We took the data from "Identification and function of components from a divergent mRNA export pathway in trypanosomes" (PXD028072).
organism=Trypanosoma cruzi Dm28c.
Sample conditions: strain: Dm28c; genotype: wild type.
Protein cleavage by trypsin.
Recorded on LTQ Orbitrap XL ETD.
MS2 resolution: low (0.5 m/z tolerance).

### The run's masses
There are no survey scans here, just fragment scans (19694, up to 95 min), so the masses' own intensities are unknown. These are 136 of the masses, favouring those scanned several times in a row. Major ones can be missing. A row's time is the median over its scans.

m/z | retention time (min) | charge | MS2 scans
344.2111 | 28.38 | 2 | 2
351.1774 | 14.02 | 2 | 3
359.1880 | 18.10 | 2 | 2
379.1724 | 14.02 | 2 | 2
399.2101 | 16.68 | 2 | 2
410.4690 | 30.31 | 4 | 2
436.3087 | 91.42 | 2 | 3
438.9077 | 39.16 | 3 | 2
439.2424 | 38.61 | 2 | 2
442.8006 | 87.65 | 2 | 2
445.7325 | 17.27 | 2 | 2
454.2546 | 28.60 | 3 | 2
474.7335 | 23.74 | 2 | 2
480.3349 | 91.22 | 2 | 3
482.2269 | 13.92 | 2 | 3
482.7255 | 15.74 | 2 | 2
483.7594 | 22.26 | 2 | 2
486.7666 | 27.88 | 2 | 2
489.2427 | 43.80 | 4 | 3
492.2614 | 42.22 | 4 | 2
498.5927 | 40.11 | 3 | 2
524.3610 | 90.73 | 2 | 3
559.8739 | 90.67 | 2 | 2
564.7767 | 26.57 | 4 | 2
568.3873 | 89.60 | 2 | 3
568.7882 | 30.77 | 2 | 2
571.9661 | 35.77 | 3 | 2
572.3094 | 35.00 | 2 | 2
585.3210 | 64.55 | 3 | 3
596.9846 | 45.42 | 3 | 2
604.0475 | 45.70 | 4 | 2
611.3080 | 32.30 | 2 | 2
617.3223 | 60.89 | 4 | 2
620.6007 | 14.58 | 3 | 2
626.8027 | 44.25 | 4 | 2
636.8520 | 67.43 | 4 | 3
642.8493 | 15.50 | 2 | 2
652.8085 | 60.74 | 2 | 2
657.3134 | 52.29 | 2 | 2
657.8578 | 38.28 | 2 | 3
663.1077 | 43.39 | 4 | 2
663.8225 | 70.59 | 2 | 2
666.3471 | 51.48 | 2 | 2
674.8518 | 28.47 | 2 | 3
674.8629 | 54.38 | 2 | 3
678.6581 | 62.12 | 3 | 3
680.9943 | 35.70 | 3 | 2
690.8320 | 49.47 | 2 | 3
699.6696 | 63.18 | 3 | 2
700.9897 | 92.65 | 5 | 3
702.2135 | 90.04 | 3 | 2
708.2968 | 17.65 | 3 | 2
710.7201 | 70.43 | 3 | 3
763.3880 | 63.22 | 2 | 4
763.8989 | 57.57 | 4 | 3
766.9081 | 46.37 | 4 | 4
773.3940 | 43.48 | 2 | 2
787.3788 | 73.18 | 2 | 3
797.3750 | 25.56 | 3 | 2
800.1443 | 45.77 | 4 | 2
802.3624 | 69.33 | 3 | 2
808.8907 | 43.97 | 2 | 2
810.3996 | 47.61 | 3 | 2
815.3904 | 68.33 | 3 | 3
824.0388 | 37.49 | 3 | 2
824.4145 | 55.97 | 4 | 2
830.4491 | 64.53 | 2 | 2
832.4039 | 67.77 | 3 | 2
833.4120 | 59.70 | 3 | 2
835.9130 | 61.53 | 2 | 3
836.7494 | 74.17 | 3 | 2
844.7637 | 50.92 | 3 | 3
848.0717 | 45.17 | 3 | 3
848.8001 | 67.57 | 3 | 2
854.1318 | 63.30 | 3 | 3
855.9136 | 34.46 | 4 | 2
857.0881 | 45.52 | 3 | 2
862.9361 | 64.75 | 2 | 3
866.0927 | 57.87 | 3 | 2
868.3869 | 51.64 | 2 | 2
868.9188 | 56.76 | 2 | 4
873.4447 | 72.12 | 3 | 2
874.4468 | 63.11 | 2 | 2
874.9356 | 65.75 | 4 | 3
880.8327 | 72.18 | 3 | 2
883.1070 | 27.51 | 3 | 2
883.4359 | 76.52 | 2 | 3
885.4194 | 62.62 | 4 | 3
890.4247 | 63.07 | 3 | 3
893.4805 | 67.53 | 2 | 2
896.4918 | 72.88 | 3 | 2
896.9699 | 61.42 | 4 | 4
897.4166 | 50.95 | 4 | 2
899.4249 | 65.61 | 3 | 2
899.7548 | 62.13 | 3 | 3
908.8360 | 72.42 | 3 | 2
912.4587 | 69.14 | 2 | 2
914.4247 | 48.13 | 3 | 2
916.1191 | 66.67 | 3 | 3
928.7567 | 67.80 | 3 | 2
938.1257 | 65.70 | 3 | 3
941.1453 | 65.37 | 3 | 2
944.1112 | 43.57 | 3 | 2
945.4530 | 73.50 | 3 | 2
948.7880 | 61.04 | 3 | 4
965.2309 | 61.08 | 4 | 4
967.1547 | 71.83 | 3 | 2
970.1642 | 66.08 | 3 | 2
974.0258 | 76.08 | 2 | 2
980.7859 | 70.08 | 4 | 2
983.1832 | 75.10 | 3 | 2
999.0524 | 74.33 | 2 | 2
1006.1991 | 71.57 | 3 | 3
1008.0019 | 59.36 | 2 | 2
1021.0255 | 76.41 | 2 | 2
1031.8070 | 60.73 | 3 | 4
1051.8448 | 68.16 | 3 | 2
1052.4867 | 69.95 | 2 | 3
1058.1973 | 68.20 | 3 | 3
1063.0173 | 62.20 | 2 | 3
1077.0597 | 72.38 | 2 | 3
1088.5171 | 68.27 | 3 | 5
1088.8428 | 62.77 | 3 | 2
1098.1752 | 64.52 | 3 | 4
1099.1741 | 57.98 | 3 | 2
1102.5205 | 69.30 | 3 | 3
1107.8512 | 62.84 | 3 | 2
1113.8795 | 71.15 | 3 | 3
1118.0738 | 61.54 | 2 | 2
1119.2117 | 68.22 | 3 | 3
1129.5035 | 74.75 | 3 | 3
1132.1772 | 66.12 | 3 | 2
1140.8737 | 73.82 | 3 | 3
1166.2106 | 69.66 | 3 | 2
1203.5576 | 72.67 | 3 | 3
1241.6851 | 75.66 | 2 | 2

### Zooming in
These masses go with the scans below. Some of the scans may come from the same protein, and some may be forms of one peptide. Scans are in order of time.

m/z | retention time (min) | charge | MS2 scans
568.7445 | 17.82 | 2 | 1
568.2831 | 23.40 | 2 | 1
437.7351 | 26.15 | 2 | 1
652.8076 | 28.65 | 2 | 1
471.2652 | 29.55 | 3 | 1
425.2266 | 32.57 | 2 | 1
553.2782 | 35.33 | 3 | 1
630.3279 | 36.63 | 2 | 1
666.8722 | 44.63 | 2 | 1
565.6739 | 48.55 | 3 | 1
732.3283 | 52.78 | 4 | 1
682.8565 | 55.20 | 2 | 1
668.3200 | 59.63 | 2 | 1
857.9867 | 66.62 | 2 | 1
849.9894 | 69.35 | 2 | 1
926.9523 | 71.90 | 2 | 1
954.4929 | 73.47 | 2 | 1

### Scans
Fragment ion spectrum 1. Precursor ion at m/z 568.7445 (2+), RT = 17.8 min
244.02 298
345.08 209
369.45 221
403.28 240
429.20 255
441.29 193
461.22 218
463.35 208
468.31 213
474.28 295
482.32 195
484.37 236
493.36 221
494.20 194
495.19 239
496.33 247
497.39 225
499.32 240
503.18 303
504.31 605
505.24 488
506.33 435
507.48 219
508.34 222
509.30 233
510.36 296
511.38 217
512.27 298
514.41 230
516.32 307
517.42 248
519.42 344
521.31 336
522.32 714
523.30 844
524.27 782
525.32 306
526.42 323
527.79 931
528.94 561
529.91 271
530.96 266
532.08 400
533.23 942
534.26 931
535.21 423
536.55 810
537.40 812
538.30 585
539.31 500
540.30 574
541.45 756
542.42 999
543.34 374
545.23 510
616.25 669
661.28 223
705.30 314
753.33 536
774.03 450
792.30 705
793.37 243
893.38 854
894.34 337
Ion assignments: y4 503.18, y6 705.30, y7 792.30, y8 893.38, b2 244.02, b3 345.08, y7 isotope 793.37, y8 isotope 894.34
Call: NETSSDQAER
Posterior probability: 90%
Protein: Phosphoglycerate kinase (TCDM_04469, V5BGD8)

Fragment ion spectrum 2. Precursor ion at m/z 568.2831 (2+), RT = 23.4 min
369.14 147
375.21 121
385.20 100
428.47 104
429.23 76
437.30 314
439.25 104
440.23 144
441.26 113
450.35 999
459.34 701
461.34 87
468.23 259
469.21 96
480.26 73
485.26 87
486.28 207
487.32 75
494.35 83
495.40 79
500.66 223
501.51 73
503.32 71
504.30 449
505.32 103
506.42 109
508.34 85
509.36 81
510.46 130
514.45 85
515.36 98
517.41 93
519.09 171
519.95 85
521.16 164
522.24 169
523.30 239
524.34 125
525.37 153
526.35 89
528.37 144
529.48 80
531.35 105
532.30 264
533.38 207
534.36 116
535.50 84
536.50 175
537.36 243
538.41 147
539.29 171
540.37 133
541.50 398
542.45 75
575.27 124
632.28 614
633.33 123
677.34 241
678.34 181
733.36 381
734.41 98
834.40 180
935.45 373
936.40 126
Ion assignments: y3 375.21, y5 575.27, y6 632.28, y7 733.36, y8 834.40, y9 935.45, y9^2+ 468.23, b4-H2O 385.20, b5-H2O or y4-H2O 486.28, b5 or y4 504.30, y6 isotope 633.33, y7 isotope 734.41, y9 isotope 936.40
Call: VTTTTGAEAER
Posterior probability: 99%
Protein: Kinesin (TCDM_07969, V5B8X9)

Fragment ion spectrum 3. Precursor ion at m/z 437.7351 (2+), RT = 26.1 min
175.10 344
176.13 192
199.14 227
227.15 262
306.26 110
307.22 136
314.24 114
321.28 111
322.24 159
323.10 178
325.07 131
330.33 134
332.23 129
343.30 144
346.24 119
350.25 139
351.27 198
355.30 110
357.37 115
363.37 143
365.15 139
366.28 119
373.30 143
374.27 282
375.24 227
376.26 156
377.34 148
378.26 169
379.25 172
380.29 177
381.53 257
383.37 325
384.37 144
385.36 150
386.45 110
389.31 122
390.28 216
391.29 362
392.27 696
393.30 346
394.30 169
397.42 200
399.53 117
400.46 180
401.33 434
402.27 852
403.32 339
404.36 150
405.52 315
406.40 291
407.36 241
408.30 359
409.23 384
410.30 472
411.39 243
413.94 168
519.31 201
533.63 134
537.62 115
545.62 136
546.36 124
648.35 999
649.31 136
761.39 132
Ion assignments: y1 175.10, y3 390.28, y4 519.31, y5 648.35, y6 761.39, b2 227.15, a2 199.14, y5 isotope 649.31
Call: ILEEQSR
Posterior probability: 65%
Protein: Meiosis-specific nuclear structural protein 1 (C3747_104g24, A0A2V2WHA9), if the peptide is right

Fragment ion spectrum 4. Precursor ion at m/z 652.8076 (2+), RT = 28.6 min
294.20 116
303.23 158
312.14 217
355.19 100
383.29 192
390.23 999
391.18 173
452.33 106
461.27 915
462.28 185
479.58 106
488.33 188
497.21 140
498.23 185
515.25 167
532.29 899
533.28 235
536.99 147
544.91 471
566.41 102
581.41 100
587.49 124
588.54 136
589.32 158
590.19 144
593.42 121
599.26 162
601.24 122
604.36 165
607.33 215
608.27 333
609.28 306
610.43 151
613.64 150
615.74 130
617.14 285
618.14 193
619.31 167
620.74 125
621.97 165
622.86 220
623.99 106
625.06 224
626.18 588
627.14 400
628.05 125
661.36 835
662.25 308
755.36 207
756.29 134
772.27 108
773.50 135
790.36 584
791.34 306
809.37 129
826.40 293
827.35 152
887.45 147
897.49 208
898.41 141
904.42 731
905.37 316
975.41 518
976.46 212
Ion assignments: y2 303.23, y3 390.23, y4 461.27, y5 532.29, y6 661.36, y7 790.36, y8 904.42, y9 975.41, y9^2+ 488.33, y10^2+ 544.91, b5 515.25, b3-H2O 312.14, b4-H2O 383.29, b5-H2O 497.21, b5-NH3 498.23, b7-H2O 755.36, b8-H2O 826.40, b9-H2O 897.49, y3 isotope 391.18, y4 isotope 462.28, y5 isotope 533.28, y6 isotope 662.25, y7 isotope 791.34, y8 isotope 905.37, y9 isotope 976.46
Call: ESIANEEAASQR
Posterior probability: 99%
Protein: Kinesin (TCDM_07969, V5B8X9)

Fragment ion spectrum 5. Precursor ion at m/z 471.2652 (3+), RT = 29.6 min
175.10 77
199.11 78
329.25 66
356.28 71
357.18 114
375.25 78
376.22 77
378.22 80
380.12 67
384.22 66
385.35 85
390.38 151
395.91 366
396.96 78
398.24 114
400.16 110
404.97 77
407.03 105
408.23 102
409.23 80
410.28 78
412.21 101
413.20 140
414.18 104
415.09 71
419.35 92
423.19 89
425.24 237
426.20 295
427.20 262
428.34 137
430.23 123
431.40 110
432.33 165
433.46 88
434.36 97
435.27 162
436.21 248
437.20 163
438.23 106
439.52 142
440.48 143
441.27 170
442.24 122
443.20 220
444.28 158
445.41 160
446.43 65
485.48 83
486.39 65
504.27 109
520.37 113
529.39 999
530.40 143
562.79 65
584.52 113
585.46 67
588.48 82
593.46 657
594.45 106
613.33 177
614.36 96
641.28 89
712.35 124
Ion assignments: y1 175.10, y4 504.27, y5 641.28, y6 712.35, y7^2+ 430.23, y9^2+ 529.39, y10^2+ 593.46, y10^3+ 395.91, b4-H2O 434.36, b4-NH3 435.27, a2 199.11
Call: LLKPTFAHQNSR
Posterior probability: 98%
Protein: Kinesin (TCDM_07969, V5B8X9)

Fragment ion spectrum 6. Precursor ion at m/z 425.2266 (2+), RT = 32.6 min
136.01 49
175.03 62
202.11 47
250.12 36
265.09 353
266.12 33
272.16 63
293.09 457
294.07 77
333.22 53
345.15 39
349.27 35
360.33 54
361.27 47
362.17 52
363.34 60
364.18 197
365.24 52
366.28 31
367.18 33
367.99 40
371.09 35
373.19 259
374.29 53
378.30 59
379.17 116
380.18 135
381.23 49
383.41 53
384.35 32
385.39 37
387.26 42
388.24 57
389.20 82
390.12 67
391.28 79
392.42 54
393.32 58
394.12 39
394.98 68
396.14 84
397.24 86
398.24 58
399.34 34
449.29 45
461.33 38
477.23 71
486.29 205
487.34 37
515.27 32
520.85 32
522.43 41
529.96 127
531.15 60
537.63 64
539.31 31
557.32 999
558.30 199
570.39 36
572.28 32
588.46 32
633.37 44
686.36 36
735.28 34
Ion assignments: y1 175.03, y2 272.16, y3 373.19, y4 486.29, y5 557.32, y6 686.36, b2 293.09, b3 364.18, b4 477.23, y5-H2O 539.31, a2 265.09, b3 isotope 365.24, y3 isotope 374.29, y4 isotope 487.34, y5 isotope 558.30
Call: YEALTPR
Posterior probability: 99%
Protein: RESC1/2 CYTH-like domain-containing protein (TCDM_07183, V5BAI0)

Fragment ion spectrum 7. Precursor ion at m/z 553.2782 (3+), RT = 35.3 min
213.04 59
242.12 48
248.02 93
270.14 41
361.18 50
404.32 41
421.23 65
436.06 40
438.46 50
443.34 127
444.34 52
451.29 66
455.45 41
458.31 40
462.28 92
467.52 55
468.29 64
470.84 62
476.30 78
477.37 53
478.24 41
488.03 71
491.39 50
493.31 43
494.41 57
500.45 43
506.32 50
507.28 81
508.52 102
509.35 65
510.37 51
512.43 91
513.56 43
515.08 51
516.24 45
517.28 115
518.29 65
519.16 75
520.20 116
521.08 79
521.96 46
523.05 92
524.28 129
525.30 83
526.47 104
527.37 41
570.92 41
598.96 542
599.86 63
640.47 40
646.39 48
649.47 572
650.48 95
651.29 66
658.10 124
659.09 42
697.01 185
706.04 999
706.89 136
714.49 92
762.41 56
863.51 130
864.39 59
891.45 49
Ion assignments: y8^2+ 443.34, y11^2+ 598.96, y12^2+ 649.47, y13^2+ 706.04, y14^3+ 524.28, b2 248.02, b4 462.28, y13-H2O^2+ 697.01, y6 or b6 658.10
Call: SC[Carbamidomethyl]LTPVDVKPNDANK
Posterior probability: 90%
Protein: RESC1/2 CYTH-like domain-containing protein (TCDM_07183, V5BAI0)

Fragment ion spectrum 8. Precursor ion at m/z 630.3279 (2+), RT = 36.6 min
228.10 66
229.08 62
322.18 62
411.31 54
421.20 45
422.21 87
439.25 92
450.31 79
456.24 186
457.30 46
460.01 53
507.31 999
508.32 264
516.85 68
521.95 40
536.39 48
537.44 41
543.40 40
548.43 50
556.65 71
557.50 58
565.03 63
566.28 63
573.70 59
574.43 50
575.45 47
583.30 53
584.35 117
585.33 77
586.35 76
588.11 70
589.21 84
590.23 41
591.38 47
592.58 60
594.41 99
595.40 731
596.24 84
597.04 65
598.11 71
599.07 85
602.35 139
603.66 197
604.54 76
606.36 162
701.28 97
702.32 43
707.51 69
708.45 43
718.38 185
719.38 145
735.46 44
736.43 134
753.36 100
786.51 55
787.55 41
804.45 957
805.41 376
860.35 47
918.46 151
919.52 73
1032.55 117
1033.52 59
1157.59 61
Ion assignments: y2 322.18, y3 450.31, y4 507.31, y5 606.36, y6 707.51, y7 804.45, y8 918.46, y9 1032.55, y9^2+ 516.85, b2 228.10, b4 456.24, b7 753.36, y7-H2O 786.51, b4-NH3 439.25, b7-H2O 735.46, b7-NH3 736.43, b4 isotope 457.30, y4 isotope 508.32, y7 isotope 805.41, y8 isotope 919.52, y9 isotope 1033.52
Call: INNNPTVGQFR
Posterior probability: 99%
Protein: Cytochrome c oxidase subunit 10, putative (Tc00.1047053510783.49, Q4CZ48)

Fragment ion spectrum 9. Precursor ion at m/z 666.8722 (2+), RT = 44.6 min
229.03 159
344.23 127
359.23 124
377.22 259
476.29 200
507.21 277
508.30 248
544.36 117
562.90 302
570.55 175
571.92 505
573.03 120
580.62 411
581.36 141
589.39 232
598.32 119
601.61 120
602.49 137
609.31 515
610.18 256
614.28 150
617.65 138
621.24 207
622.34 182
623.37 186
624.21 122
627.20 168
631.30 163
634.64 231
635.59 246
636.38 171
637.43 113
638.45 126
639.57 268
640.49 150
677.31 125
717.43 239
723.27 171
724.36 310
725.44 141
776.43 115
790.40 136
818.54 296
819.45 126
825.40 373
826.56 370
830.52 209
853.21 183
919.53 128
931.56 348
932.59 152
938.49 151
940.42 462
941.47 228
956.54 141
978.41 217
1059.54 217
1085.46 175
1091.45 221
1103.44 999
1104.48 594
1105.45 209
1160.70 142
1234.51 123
Ion assignments: y3 377.22, y4 476.29, y5 589.39, y6 717.43, y7 830.52, y8 931.56, y10 1059.54, y11 1160.70, b10 956.54, b11 1085.46, b7-H2O 598.32, b10-H2O 938.49, y3-H2O or y6^2+ 359.23, y8 isotope 932.59
Call: TATGATLQLVETK
Posterior probability: 99%
Protein: RESC1/2 CYTH-like domain-containing protein (TCDM_07183, V5BAI0)

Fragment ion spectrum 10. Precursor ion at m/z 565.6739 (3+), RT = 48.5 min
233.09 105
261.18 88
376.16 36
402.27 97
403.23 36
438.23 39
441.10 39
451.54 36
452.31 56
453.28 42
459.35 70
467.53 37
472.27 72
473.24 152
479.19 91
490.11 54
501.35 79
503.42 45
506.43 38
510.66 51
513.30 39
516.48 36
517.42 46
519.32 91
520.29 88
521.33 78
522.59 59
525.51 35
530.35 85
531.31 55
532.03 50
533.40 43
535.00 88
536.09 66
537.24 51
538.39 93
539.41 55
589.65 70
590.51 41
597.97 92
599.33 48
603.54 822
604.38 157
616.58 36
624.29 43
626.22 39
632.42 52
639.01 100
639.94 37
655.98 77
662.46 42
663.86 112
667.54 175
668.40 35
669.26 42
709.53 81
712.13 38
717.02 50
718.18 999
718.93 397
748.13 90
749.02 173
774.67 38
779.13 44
Ion assignments: y4 402.27, y5 501.35, y10^2+ 519.32, y12^2+ 603.54, y13^2+ 667.54, y14^2+ 718.18, y14^3+ 479.19, b2 261.18, b11^2+ 597.97, a2 233.09, b4-NH3 or y14-H2O^3+ 473.24, y4 isotope 403.23
Call: FLTQPARPIAVVVAGR
Posterior probability: 99%
Protein: Phosphoglycerate kinase (TCDM_04469, V5BGD8)

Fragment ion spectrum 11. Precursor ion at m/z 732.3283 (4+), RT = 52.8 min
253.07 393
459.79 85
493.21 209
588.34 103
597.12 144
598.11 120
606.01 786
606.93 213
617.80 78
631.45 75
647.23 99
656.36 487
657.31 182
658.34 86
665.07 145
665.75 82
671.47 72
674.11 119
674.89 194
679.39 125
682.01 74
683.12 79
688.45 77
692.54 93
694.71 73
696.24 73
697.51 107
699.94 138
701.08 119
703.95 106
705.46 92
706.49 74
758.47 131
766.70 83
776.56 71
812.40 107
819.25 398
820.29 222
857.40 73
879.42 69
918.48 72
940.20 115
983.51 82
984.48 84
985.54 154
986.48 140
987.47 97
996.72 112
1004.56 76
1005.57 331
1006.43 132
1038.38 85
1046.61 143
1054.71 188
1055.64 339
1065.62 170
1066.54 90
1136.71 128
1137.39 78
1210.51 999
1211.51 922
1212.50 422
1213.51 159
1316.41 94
Ion assignments: none
Call: no peptide assigned

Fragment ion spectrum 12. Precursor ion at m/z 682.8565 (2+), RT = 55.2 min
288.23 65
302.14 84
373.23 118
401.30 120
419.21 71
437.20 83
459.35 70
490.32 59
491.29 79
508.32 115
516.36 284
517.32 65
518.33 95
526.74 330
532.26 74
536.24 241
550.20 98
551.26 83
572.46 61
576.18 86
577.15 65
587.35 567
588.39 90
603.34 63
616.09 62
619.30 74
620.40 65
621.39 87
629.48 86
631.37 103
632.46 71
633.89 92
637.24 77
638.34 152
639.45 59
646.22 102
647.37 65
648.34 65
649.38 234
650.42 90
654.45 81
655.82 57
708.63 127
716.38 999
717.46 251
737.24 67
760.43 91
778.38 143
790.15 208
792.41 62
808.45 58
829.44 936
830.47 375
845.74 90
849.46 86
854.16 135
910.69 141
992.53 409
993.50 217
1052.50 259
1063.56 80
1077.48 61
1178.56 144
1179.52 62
Ion assignments: y2 288.23, y3 401.30, y4 516.36, y5 587.35, y6 716.38, y7 829.44, y8 992.53, y9 1063.56, y9^2+ 532.26, y10 1178.56, b3 302.14, b4 373.23, b5 536.24, b6 649.38, b7 778.38, b8 849.46, b10 1077.48, b5-H2O 518.33, b6-H2O 631.37, b7-H2O 760.43, a5 508.32, y4 isotope 517.32, y5 isotope 588.39, b6 isotope 650.42, y6 isotope 717.46, y7 isotope 830.47, y8 isotope 993.50, y10 isotope 1179.52
Call: VSDAYLEADILR
Posterior probability: 99%
Protein: RESC1/2 CYTH-like domain-containing protein (TCDM_07183, V5BAI0)

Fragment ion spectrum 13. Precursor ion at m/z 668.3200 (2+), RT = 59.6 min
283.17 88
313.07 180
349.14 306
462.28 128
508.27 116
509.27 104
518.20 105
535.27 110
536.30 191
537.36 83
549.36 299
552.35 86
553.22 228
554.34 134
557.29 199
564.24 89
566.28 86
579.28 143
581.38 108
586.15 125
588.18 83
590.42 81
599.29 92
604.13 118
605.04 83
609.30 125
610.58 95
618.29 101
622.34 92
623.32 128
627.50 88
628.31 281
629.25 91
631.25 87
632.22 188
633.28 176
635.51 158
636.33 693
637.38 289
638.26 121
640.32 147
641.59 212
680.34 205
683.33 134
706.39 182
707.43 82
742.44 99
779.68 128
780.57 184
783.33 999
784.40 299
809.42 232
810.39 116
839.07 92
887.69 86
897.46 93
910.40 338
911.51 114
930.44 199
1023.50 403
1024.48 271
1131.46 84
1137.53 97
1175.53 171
Ion assignments: y3 349.14, y4 462.28, y5 549.36, y6 636.33, y7 783.33, y8 930.44, y10 1131.46, y10^2+ 566.28, b5 553.22, y6-H2O 618.29, b5-H2O 535.27, y6 isotope 637.38, y7 isotope 784.40
Call: GFSNFFSSISSR
Posterior probability: 99%
Protein: Phosphoglycerate kinase (TCDM_04469, V5BGD8)

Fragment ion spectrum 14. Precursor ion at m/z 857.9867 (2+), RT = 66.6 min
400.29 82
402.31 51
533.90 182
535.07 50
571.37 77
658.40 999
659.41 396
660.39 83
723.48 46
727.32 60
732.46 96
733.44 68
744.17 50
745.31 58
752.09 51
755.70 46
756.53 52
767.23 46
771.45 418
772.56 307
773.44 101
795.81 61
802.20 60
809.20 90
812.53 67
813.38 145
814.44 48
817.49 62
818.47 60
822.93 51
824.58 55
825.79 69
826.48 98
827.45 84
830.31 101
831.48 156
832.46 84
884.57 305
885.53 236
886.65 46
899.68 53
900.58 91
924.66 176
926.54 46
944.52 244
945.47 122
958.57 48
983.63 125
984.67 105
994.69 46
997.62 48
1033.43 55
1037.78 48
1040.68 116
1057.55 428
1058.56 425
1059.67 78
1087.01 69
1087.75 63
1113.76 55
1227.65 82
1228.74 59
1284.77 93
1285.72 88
Ion assignments: y6 658.40, y7 771.45, y8 884.57, y9 983.63, y11 1227.65, y12 1284.77, b7 732.46, b8 831.48, b9 944.52, b10 1057.55, b8-H2O 813.38, b9-H2O 926.54, y6 isotope 659.41, b8-H2O isotope 814.44, b8 isotope 832.46, b9 isotope 945.47, y11 isotope 1228.74, y12 isotope 1285.72
Call: AVM[Oxidation]IGDEVLLPSLITK
Posterior probability: 99%
Protein: Kinesin (TCDM_07969, V5B8X9)

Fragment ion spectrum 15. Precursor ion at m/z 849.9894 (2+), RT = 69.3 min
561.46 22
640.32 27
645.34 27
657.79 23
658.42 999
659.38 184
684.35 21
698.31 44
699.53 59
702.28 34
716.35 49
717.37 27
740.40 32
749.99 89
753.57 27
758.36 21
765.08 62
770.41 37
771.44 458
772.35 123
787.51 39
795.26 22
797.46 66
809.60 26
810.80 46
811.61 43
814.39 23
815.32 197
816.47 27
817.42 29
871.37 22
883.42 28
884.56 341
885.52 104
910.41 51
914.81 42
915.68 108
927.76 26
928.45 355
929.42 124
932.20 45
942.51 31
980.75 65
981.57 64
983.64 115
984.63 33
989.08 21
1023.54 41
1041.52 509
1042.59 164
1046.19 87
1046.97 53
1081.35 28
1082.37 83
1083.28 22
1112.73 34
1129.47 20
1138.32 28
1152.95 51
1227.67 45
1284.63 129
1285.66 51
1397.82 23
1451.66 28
Against scan 14, the neutral mass is about 15.99 Da lighter. The peaks in common include that scan's y6, y7, y8, y9, y11 and y12. Shifted by that mass: that scan's b7 to 716.35, b8 to 815.32, b9 to 928.45, b10 to 1041.52.
Ion assignments: y5 561.46, y6 658.42, y7 771.44, y8 884.56, y9 983.64, y10 1112.73, y11 1227.67, y12 1284.63, y13 1397.82, y15^2+ 814.39, b7 716.35, b8 815.32, b9 928.45, b10 1041.52, y6-H2O 640.32, b7-H2O 698.31, b9-H2O 910.41, b10-H2O 1023.54, y6 isotope 659.38, b7 isotope 717.37, y7 isotope 772.35, b8 isotope 816.47, y8 isotope 885.52, b9 isotope 929.42, y9 isotope 984.63, b10 isotope 1042.59, y12 isotope 1285.66
Call: AVMIGDEVLLPSLITK
Posterior probability: 99%
Protein: Kinesin (TCDM_07969, V5B8X9)

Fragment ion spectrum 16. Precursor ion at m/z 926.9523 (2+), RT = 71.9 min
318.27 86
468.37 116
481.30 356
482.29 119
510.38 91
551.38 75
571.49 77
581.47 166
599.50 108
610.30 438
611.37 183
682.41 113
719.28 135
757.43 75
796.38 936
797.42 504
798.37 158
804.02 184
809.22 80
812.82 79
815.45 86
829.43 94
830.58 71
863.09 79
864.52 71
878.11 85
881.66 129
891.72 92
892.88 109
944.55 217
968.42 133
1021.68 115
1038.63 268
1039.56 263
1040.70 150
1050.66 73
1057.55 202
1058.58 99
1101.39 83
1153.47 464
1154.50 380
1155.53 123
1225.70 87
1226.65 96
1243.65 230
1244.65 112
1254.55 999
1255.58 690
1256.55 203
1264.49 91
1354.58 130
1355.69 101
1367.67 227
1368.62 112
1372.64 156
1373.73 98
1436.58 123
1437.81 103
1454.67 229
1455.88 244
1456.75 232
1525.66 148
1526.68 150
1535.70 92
Ion assignments: y3 318.27, y4 481.30, y5 610.30, y6 796.38, y8 1038.63, y9 1153.47, y10 1254.55, y11 1367.67, y12 1454.67, y13 1525.66, y14^2+ 812.82, b6 599.50, b8 815.45, b9 944.55, b10 1057.55, b11 1243.65, b12 1372.64, b13 1535.70, b7-H2O 682.41, b11-H2O 1225.70, b12-H2O 1354.58, a6 571.49, y4 isotope 482.29, y5 isotope 611.37, y6 isotope 797.42, b10 isotope 1058.58, y9 isotope 1154.50, b11 isotope 1244.65, y10 isotope 1255.58, b12-H2O isotope 1355.69, y11 isotope 1368.62, b12 isotope 1373.73, y13 isotope 1526.68
Call: IDVASLTDELWEYGNK
Posterior probability: 99%
Protein: RESC1/2 CYTH-like domain-containing protein (TCDM_07183, V5BAI0)

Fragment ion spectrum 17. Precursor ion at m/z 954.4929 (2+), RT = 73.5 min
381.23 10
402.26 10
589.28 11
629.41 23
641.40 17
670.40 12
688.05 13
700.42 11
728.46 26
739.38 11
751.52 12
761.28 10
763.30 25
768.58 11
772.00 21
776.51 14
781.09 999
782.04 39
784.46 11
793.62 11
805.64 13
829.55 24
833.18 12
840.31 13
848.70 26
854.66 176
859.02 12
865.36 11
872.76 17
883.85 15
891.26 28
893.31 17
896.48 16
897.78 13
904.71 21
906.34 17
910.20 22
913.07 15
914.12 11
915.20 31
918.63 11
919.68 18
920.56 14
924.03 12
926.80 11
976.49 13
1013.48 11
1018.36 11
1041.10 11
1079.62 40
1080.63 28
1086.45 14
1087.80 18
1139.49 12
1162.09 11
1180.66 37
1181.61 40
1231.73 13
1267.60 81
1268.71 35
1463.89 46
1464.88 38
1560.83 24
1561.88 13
Ion assignments: y9 1079.62, y10 1180.66, y11 1267.60, y13 1463.89, y14 1560.83, y14^2+ 781.09, y15^2+ 854.66, b7 728.46, b8 829.55, y14-H2O^2+ 772.00, y16-H2O^2+ 910.20, y9 isotope 1080.63, y11 isotope 1268.71, y13 isotope 1464.88, y14 isotope 1561.88
Call: AEFPPVSTFPFVEELAK
Posterior probability: 99%
Protein: Phosphoglycerate kinase (TCDM_04469, V5BGD8)

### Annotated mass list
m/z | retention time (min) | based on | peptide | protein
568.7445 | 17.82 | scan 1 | NETSSDQAER | Phosphoglycerate kinase (V5BGD8)
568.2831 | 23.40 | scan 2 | VTTTTGAEAER | Kinesin (V5B8X9)
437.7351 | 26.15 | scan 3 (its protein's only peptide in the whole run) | ILEEQSR (uncertain) | Meiosis-specific nuclear structural protein 1 (A0A2V2WHA9), if the peptide is right (rests on one peptide)
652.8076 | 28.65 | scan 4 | ESIANEEAASQR | Kinesin (V5B8X9)
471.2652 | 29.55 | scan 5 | LLKPTFAHQNSR | Kinesin (V5B8X9)
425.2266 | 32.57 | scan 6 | YEALTPR | RESC1/2 CYTH-like domain-containing protein (V5BAI0)
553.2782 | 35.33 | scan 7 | SC[Carbamidomethyl]LTPVDVKPNDANK | RESC1/2 CYTH-like domain-containing protein (V5BAI0)
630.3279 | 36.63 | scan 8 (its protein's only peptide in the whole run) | INNNPTVGQFR | Cytochrome c oxidase subunit 10, putative (Q4CZ48) (rests on one peptide)
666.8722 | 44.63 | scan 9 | TATGATLQLVETK | RESC1/2 CYTH-like domain-containing protein (V5BAI0)
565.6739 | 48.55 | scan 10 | FLTQPARPIAVVVAGR | Phosphoglycerate kinase (V5BGD8)
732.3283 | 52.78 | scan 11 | unassigned | -
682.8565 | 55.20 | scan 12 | VSDAYLEADILR | RESC1/2 CYTH-like domain-containing protein (V5BAI0)
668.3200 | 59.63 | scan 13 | GFSNFFSSISSR | Phosphoglycerate kinase (V5BGD8)
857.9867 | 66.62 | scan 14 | AVM[Oxidation]IGDEVLLPSLITK | Kinesin (V5B8X9)
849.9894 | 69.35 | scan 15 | AVMIGDEVLLPSLITK | Kinesin (V5B8X9)
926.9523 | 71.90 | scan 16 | IDVASLTDELWEYGNK | RESC1/2 CYTH-like domain-containing protein (V5BAI0)
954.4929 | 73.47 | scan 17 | AEFPPVSTFPFVEELAK | Phosphoglycerate kinase (V5BGD8)

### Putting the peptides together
- Scans 1, 10, 13 and 17: 4 peptides of Phosphoglycerate kinase (TCDM_04469, V5BGD8). These scans cover residues 91-102, 151-167, 204-213 and 268-283 of its 906 residues.
- Scans 2, 4, 5, 14 and 15: 4 peptides of Kinesin (TCDM_07969, V5B8X9). These scans cover residues 208-223, 381-392, 424-434 and 553-564 of its 702 residues.
- Scans 6, 7, 9, 12 and 16: 5 peptides of RESC1/2 CYTH-like domain-containing protein (TCDM_07183, V5BAI0). These scans cover residues 159-165, 196-210, 360-371, 403-415 and 446-461 of its 484 residues.